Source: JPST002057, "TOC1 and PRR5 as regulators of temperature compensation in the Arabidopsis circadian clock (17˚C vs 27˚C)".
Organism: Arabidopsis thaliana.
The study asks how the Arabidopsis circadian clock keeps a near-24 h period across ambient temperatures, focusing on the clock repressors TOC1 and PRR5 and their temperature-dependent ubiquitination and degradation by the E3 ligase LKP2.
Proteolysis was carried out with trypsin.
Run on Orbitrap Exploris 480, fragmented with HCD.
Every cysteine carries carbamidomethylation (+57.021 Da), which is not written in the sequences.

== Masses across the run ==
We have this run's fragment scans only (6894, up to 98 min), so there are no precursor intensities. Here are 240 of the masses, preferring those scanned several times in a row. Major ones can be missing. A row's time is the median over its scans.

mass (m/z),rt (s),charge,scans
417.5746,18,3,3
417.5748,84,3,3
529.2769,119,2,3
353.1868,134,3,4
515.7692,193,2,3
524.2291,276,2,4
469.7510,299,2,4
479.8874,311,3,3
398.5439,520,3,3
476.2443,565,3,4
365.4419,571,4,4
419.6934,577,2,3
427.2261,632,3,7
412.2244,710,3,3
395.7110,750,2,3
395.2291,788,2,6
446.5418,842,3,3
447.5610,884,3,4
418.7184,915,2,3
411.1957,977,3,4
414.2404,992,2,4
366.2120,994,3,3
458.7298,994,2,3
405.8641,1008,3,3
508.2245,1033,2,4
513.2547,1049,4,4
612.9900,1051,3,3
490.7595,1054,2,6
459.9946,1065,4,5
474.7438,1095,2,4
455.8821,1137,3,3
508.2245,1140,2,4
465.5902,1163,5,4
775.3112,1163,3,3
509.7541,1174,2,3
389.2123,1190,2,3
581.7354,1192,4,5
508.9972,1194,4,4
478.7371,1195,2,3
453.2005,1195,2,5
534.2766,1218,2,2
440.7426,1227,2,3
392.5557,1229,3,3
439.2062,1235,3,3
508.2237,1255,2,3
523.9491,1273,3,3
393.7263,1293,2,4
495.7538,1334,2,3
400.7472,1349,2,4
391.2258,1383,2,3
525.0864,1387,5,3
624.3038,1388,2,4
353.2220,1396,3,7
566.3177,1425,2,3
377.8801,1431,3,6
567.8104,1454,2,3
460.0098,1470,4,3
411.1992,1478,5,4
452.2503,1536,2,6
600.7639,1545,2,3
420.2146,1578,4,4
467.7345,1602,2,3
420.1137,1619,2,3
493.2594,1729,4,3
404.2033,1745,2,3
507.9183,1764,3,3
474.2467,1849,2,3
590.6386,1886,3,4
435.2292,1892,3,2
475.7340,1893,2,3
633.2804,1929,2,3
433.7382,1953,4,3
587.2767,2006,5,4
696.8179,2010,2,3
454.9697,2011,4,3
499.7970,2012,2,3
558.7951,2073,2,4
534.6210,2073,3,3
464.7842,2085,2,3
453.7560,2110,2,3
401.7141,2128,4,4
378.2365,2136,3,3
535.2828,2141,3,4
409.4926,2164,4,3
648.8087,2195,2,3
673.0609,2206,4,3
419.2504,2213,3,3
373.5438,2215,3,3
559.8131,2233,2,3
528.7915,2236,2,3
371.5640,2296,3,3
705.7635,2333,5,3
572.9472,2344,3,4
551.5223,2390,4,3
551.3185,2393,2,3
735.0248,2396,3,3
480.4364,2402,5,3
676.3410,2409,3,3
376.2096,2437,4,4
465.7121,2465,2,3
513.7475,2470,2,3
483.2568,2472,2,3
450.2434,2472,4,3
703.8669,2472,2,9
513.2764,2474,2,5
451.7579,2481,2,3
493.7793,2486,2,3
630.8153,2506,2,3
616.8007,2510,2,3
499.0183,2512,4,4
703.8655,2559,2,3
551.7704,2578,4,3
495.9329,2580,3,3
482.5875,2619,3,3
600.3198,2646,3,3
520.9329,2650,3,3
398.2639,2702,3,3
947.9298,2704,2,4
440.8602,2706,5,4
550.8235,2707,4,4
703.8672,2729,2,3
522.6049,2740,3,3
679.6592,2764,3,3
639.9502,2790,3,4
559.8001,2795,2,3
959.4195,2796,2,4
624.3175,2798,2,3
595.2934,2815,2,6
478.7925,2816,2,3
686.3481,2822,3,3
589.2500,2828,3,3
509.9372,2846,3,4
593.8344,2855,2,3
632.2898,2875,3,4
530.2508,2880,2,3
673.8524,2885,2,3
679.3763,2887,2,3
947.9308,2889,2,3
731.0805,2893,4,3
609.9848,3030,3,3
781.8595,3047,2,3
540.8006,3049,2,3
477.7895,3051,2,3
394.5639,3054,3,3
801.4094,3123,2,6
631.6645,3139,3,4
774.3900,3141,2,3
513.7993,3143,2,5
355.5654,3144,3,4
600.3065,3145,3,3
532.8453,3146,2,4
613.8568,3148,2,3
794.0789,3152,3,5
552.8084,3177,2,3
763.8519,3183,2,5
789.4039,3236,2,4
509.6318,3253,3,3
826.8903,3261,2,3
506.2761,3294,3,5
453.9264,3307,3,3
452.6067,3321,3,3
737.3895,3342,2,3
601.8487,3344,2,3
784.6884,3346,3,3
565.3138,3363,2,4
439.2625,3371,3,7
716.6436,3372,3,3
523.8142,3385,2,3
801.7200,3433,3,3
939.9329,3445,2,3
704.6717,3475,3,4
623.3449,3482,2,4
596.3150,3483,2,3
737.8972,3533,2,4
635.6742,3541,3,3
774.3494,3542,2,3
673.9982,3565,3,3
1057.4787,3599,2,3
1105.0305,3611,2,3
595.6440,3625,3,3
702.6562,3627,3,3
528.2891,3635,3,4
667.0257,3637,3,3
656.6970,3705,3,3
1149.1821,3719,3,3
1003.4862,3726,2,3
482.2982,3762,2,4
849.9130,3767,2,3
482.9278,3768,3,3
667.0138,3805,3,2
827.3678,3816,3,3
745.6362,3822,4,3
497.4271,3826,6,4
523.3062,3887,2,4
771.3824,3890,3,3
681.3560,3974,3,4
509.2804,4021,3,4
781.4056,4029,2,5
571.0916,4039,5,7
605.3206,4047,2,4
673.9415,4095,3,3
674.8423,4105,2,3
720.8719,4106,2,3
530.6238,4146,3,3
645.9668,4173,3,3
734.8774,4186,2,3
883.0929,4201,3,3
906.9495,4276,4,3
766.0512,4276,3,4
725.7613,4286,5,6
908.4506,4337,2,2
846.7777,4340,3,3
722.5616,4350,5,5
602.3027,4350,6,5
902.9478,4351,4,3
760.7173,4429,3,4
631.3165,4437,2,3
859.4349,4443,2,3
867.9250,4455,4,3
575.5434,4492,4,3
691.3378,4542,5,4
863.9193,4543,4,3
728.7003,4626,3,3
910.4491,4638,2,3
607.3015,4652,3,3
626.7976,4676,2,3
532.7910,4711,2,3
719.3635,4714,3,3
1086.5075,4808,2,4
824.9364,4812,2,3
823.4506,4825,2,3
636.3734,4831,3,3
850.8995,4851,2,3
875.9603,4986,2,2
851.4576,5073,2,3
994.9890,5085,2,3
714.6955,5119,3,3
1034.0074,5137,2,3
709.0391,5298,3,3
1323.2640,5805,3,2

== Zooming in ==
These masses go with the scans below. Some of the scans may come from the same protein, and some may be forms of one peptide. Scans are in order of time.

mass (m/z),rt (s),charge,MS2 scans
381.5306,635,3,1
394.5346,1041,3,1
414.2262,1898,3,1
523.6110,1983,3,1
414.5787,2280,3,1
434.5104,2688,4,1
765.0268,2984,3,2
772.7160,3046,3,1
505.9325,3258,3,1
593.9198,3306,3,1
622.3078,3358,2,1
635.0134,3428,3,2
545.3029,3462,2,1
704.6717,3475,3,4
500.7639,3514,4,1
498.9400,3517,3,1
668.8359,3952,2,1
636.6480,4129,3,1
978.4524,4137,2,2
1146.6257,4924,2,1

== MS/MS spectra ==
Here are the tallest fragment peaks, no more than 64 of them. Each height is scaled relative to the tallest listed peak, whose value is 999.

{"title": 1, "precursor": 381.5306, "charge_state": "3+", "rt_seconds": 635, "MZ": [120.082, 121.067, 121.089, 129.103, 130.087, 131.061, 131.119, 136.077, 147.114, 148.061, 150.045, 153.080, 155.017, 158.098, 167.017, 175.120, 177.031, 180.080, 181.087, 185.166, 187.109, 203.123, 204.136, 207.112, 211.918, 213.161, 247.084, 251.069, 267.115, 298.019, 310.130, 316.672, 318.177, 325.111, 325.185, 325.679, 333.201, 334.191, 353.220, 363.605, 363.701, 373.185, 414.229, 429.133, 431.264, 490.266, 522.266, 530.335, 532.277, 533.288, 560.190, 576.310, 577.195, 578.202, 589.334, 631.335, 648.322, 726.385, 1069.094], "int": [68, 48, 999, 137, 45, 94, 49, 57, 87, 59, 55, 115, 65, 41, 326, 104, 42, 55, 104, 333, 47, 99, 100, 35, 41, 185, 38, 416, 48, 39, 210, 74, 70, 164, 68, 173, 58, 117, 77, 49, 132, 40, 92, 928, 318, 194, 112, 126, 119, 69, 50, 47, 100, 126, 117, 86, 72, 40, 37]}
Assignment: VSETHVSVER (confidence 90%)
From: Protein CHROMATIN REMODELING 4 (CHR4, F4KBP5)
Peak annotations: 175.120 y1; 187.109 b2; 363.701 y6 2+; 414.229 y7 2+; 490.266 y4; 522.266 y9 2+; 589.334 y5

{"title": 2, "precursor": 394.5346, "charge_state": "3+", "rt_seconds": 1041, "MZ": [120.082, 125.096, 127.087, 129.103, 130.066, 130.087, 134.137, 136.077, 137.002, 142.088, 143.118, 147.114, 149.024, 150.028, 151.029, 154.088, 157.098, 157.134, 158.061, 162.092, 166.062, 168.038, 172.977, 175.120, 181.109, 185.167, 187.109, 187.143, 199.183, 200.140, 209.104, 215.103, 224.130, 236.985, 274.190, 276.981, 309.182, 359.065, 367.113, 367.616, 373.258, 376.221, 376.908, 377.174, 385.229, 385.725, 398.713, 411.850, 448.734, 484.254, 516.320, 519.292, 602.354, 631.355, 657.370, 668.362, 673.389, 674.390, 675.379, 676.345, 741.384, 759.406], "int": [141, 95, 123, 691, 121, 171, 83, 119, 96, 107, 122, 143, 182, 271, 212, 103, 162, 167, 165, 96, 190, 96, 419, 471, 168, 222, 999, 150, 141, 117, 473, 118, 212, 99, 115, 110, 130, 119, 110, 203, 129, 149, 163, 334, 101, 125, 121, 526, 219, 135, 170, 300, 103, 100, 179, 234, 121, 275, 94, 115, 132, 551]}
Assignment: DVAHQEEVVR (confidence 99%)
From: Replication factor C subunit 4 (RFC4, Q93ZX1)
Peak annotations: 175.120 y1; 187.109 a2; 215.103 b2; 274.190 y2; 373.258 y3; 448.734 y7 2+; 484.254 y8 2+; 759.406 y6

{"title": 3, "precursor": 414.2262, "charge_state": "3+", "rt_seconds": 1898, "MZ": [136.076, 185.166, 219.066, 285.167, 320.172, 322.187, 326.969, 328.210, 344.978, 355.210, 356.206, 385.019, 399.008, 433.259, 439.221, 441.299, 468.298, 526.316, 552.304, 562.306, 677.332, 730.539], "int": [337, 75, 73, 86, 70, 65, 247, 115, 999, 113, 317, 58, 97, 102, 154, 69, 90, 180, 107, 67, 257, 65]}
Assignment: RQALGYIYEK (confidence 99%)
From: Large ribosomal subunit protein bL17c (RPL17, Q9M385)
Peak annotations: 136.076 Imm-Y; 285.167 b2; 328.210 a3; 356.206 b3; 439.221 y3; 526.316 b5; 552.304 y4

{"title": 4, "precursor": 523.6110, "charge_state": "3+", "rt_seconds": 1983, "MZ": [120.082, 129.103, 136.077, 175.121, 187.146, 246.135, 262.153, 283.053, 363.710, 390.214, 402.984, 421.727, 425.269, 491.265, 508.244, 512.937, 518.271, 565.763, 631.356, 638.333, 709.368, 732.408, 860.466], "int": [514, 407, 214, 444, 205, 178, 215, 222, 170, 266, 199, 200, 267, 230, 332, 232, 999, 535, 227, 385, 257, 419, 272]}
Assignment: KYQAFAQTLQQSR (confidence 99%)
From: Cell division control protein 48 homolog A (CDC48A, P54609) (or a close relative)
Peak annotations: 120.082 Imm-F; 136.077 Imm-Y; 175.121 y1; 246.135 b4 2+; 262.153 y2; 390.214 y3; 421.727 y7-H2O 2+; 491.265 b4; 518.271 y4; 631.356 y5; 638.333 b5; 709.368 b6; 732.408 y6; 860.466 y7

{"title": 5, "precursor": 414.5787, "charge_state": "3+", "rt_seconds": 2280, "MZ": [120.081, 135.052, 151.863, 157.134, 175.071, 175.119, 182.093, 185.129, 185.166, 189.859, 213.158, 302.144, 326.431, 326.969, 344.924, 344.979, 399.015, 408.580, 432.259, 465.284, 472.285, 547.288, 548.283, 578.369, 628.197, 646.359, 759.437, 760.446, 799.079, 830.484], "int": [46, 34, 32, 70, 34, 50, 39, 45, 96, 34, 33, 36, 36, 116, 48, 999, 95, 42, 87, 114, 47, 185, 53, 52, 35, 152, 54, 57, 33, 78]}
Assignment: QAVIALVDKER (confidence 99%)
From: Cullin-1 (CUL1, Q94AH6)
Peak annotations: 175.119 y1; 182.093 b2-H2O; 408.580 parent-H2O 3+; 432.259 y3; 465.284 b5-H2O; 472.285 y8 2+; 547.288 y4; 578.369 b6-H2O; 646.359 y5; 759.437 y6; 830.484 y7

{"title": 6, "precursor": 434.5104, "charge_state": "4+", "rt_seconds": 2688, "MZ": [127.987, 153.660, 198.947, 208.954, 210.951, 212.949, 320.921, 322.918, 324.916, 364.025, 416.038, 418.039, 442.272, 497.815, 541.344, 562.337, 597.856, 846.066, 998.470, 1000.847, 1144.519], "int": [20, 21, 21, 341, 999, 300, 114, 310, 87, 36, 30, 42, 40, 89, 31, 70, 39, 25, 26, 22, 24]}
Assignment: KAIEVAETVRPVPGLR (confidence 90%)
From: Large ribosomal subunit protein bL19cy (At5g47190, Q8RXX5)
Peak annotations: 442.272 b4; 497.815 y9 2+; 541.344 b5; 562.337 y10 2+; 597.856 b11 2+

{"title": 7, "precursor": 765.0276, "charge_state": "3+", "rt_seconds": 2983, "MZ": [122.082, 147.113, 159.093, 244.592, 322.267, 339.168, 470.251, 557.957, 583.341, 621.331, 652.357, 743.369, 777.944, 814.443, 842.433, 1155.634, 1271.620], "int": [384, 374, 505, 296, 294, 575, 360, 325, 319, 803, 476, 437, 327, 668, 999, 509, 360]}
Assignment: RNAQLCVLAEDCNQPDYVK (confidence 90%)
From: Small ribosomal subunit protein eS12y (RPS12C, Q9SKZ3)
Peak annotations: 147.113 y1; 470.251 b4; 583.341 b5; 621.331 y5; 743.369 b6; 814.443 a7; 842.433 b7

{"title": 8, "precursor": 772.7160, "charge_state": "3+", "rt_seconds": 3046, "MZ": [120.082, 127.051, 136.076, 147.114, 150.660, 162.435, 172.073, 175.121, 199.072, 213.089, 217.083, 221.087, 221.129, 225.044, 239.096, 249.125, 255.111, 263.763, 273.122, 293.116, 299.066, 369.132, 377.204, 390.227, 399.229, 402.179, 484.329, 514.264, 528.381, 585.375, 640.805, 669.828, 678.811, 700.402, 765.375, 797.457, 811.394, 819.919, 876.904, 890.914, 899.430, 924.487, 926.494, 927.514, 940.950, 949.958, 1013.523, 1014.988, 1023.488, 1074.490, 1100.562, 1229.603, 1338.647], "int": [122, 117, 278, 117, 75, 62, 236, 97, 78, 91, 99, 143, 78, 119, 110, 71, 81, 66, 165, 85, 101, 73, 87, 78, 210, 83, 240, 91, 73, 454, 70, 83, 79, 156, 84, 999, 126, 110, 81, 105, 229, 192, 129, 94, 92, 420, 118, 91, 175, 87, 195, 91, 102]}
Assignment: DKEHSTIIYESSEPDTPLVR (confidence 99%)
From: WD repeat-containing protein LWD1 (LWD1, Q9LPV9)
Peak annotations: 136.076 Imm-Y; 175.121 y1; 199.072 ES-H2O internal; 213.089 PD internal; 217.083 ES internal; 293.116 YE internal; 390.227 y7-H2O 2+; 399.229 y7 2+; 484.329 y4; 585.375 y5; 700.402 y6; 797.457 y7; 811.394 b7; 924.487 b8; 926.494 y8; 1013.523 y9; 1100.562 y10; 1229.603 y11

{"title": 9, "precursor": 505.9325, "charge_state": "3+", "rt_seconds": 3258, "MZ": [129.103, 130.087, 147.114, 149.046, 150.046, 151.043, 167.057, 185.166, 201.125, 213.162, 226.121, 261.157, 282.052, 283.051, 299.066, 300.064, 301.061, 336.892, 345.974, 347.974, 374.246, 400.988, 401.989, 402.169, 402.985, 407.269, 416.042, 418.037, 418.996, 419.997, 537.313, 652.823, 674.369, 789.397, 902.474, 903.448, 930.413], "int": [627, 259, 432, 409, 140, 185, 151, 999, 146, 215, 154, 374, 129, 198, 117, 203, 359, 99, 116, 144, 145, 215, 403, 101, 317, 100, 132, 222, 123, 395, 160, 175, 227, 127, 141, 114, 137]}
Assignment: VLGTNELDHYLNK (confidence 99%)
From: Casein kinase II subunit alpha-3 (CKA3, O64817)
Peak annotations: 129.103 y1-H2O; 130.087 y1-NH3; 147.114 y1; 185.166 a2; 213.162 b2; 261.157 y2; 374.246 y3; 402.169 GTNE internal; 537.313 y4; 674.369 y5; 789.397 y6; 902.474 y7

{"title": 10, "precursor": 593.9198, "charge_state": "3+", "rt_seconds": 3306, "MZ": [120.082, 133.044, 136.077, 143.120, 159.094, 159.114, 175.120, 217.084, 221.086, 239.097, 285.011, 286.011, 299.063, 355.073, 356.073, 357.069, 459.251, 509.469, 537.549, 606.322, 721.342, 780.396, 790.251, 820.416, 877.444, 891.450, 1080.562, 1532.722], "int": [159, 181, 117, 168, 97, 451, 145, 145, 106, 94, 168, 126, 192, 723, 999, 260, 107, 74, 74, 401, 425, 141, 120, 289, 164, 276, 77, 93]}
Assignment: CNNDNGDVAVDFFHR (confidence 99%)
From: Beta-glucosidase 23 (BGLU23, Q9SR37)
Peak annotations: 120.082 Imm-F; 133.044 a1; 175.120 y1; 459.251 y3; 606.322 y4; 721.342 y5; 790.251 b7; 820.416 y6; 891.450 y7

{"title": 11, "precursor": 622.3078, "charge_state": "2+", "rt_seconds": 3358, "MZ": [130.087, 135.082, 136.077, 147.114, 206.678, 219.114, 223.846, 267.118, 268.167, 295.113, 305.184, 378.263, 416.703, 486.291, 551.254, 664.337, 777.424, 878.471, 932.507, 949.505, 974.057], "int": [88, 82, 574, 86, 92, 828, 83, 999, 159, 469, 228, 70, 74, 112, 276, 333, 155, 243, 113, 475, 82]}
Assignment: YMATIIMDSAK (confidence 99%)
From: WD repeat-containing protein LWD1 (LWD1, Q9LPV9)
Peak annotations: 130.087 y1-NH3; 136.077 Imm-Y; 147.114 y1; 267.118 a2; 295.113 b2; 305.184 y3; 551.254 y5; 664.337 y6; 777.424 y7; 878.471 y8; 949.505 y9

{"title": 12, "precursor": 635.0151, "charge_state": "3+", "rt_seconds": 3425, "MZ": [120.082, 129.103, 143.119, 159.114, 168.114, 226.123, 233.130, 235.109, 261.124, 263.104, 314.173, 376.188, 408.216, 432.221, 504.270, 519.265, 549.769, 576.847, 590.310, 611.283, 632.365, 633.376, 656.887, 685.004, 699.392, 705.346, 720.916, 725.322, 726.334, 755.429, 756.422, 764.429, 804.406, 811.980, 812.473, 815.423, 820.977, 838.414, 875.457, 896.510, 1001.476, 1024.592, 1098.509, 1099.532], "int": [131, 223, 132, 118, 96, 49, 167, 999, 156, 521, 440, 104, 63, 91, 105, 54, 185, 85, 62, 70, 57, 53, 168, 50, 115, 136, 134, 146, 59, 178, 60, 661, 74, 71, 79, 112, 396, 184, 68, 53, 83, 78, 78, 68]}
Assignment: DFLSQGVRPSALKKDEL (confidence 90%)
From: Beta-glucosidase 23 (BGLU23, Q9SR37)
Peak annotations: 120.082 Imm-F; 235.109 a2; 263.104 b2; 376.188 b3; 504.270 y4; 632.365 y5; 656.887 y12 2+; 720.916 y13 2+; 755.429 b14-H2O 2+; 820.977 y15 2+
Likely also present: GIPYLNTYDGR [z=2] - 611.283 y5; 725.322 y6; 838.414 y7; 1001.476 y8

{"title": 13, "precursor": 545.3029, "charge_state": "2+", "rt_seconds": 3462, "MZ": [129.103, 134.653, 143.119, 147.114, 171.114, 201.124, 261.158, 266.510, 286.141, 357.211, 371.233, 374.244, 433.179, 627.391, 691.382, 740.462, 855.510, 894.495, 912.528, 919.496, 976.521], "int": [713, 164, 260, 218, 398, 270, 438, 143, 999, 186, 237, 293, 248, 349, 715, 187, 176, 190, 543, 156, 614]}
Assignment: LGDIM[+15.9949]GLLNK (confidence 99%)
From: Large ribosomal subunit protein bL19cy (At5g47190, Q8RXX5)
Peak annotations: 129.103 y1-H2O; 143.119 a2; 147.114 y1; 171.114 b2; 261.158 y2; 286.141 b3; 357.211 y3-NH3; 374.244 y3; 433.179 GDIM[+15.9949] internal; 627.391 y6-CH4SO; 691.382 y6; 912.528 y9-CH4SO; 919.496 y8; 976.521 y9

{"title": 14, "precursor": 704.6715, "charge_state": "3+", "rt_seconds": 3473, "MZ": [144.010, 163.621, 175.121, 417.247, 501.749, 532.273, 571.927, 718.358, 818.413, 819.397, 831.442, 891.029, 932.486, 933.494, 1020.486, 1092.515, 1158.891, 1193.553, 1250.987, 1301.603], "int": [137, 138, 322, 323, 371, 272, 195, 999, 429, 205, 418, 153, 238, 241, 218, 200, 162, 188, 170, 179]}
Assignment: RIGTSSTDTTCTIWDIER (confidence 99%)
From: WD repeat-containing protein LWD1 (LWD1, Q9LPV9)
Peak annotations: 175.121 y1; 417.247 y3; 501.749 b10-H2O 2+; 532.273 y4; 718.358 y5; 818.413 b8; 831.442 y6; 932.486 y7; 933.494 y7 13C; 1020.486 b10; 1092.515 y8; 1193.553 y9

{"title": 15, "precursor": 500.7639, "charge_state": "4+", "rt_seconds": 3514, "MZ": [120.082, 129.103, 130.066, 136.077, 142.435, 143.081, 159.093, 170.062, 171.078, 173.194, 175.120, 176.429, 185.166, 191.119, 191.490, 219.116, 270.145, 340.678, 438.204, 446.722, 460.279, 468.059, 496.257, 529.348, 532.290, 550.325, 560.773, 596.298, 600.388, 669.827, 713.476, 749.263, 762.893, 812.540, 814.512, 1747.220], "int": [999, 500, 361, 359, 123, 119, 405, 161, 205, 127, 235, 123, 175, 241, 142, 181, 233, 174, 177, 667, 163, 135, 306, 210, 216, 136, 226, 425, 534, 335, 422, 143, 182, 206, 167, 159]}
Assignment: QIVHALFAEVPDRYGER (confidence 90%)
From: Large ribosomal subunit protein bL17c (RPL17, Q9M385)
Peak annotations: 120.082 Imm-F; 136.077 Imm-Y; 175.120 y1; 191.119 FA-CO internal; 219.116 FA internal; 340.678 y5 2+; 438.204 y7-NH3 2+; 446.722 y7 2+; 460.279 b4-H2O; 496.257 y8 2+; 532.290 b5-NH3; 560.773 y9 2+; 596.298 y10 2+; 669.827 y11 2+

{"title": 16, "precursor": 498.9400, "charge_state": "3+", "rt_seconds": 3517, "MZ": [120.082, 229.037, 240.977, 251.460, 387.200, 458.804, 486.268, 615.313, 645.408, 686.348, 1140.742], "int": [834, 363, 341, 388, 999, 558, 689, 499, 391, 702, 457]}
Assignment: QIVHALFAEVPDR (confidence 90%)
From: Large ribosomal subunit protein bL17c (RPL17, Q9M385)
Peak annotations: 120.082 Imm-F; 387.200 y3; 486.268 y4; 615.313 y5; 686.348 y6

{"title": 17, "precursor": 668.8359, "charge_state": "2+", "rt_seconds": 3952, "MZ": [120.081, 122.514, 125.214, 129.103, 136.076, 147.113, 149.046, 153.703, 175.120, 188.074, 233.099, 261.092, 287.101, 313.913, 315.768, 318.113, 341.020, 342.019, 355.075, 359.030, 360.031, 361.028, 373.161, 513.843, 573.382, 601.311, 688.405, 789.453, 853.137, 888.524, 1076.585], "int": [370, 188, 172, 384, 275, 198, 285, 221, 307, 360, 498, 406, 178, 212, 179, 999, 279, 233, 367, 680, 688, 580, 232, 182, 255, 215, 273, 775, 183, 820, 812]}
Assignment: MEGMVTDLTLAR (confidence 90%) or MEGMVTDITLAR (confidence 10%)
Mass alone cannot separate the I and L versions.
From: Cullin-1 (CUL1, Q94AH6)
Peak annotations (best match): 175.120 y1; 233.099 a2; 261.092 b2; 318.113 b3; 573.382 y5; 688.405 y6; 789.453 y7; 888.524 y8; 1076.585 y10

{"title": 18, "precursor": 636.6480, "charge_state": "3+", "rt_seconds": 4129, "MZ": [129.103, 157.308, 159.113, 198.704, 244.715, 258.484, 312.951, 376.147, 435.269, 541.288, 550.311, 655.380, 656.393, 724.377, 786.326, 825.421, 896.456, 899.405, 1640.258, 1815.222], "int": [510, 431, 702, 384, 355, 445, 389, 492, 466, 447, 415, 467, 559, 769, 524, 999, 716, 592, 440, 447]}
Assignment: ECQRPDLLATSSDFLR (confidence 90%)
From: WD repeat-containing protein LWD1 (LWD1, Q9LPV9) (or a close relative)
Peak annotations: 435.269 y3; 550.311 y4; 724.377 y6; 786.326 b6; 825.421 y7; 896.456 y8; 899.405 b7

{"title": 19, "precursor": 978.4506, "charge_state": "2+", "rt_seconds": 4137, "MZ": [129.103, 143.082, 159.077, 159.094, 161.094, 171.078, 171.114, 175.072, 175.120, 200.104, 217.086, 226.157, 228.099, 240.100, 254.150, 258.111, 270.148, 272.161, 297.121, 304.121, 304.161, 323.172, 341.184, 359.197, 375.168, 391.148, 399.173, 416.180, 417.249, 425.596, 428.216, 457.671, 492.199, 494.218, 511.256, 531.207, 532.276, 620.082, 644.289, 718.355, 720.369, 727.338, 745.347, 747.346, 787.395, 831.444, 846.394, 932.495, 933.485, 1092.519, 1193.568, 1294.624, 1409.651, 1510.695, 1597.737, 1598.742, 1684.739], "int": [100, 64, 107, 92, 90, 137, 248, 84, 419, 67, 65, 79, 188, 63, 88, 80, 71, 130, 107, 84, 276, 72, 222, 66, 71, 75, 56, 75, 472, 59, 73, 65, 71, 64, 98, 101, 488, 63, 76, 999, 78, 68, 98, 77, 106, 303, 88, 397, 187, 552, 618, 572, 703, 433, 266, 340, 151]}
Compared with scan 14, the neutral mass is about 156.11 Da lighter. The peaks in common include that scan's y1, y3, y4, y5, y6, y7, y8 and y9.
Assignment: IGTSSTDTTCTIWDIER (confidence 99%)
From: WD repeat-containing protein LWD1 (LWD1, Q9LPV9)
Peak annotations: 159.077 GT internal; 159.094 Imm-W; 171.114 b2; 175.072 SS internal; 175.120 y1; 254.150 b3-H2O; 272.161 b3; 304.161 y2; 341.184 b4-H2O; 359.197 b4; 391.148 SSTD internal; 417.249 y3; 428.216 b5-H2O; 532.276 y4; 644.289 b7-H2O; 718.355 y5; 745.347 b8-H2O; 747.346 y12-NH3 2+; 831.444 y6; 846.394 b9-H2O; 932.495 y7; 1092.519 y8; 1193.568 y9; 1294.624 y10; 1409.651 y11; 1510.695 y12; 1597.737 y13; 1598.742 y13 13C; 1684.739 y14

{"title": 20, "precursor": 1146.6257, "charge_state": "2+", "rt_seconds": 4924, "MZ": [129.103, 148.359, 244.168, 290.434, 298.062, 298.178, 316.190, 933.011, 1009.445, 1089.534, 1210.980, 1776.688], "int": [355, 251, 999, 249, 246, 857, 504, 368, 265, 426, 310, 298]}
Assignment: TLTIPITNVIHPEYEEVVPK (confidence 60%)
From: hypothetical protein (At4g28480, A0A178V4Q1), if the peptide is right
Peak annotations: 129.103 y1-H2O; 244.168 y2; 298.178 b3-H2O; 316.190 b3; 1089.534 y9

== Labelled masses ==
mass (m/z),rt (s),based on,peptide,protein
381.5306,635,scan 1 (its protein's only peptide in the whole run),VSETHVSVER,CHR4 (rests on one peptide)
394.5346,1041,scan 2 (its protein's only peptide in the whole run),DVAHQEEVVR,RFC4 (rests on one peptide)
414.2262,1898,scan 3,RQALGYIYEK,RPL17
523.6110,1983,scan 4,KYQAFAQTLQQSR,CDC48A (or a close relative)
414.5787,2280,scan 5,QAVIALVDKER,CUL1
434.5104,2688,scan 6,KAIEVAETVRPVPGLR,At5g47190
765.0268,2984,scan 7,RNAQLCVLAEDCNQPDYVK,RPS12C
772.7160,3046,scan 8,DKEHSTIIYESSEPDTPLVR,LWD1
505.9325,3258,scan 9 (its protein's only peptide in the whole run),VLGTNELDHYLNK,CKA3 (rests on one peptide)
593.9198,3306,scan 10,CNNDNGDVAVDFFHR,BGLU23
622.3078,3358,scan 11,YMATIIMDSAK,LWD1
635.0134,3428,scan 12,DFLSQGVRPSALKKDEL,BGLU23
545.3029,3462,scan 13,LGDIM[+15.9949]GLLNK,At5g47190
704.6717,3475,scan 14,RIGTSSTDTTCTIWDIER,LWD1
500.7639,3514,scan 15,QIVHALFAEVPDRYGER,RPL17
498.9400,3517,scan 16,QIVHALFAEVPDR,RPL17
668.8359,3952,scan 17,MEGMVTDLTLAR,CUL1
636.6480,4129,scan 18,ECQRPDLLATSSDFLR,LWD1 (or a close relative)
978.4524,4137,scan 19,IGTSSTDTTCTIWDIER,LWD1
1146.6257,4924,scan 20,TLTIPITNVIHPEYEEVVPK (uncertain),"hypothetical protein (A0A178V4Q1), if the peptide is right"

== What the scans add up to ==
- Scans 3, 15 and 16: 3 peptides of Large ribosomal subunit protein bL17c (RPL17, Q9M385). These scans cover residues 159-185 of its 211 residues.
- Scans 5 and 17: 2 peptides of Cullin-1 (CUL1, Q94AH6). These scans cover residues 150-160 and 471-482 of its 738 residues.
- Scans 6 and 13: 2 peptides of Large ribosomal subunit protein bL19cy (At5g47190, Q8RXX5). These scans cover residues 115-140 of its 229 residues.
- Scans 8, 11, 14, 18 and 19: 5 peptides of WD repeat-containing protein LWD1 (LWD1, Q9LPV9). These scans cover residues 94-109, 150-167, 208-227 and 237-247 of its 346 residues. 1 of the peptides could also come from a close relative.
- Scans 10 and 12: 2 peptides of Beta-glucosidase 23 (BGLU23, Q9SR37). These scans cover residues 80-94 and 508-524 of its 524 residues.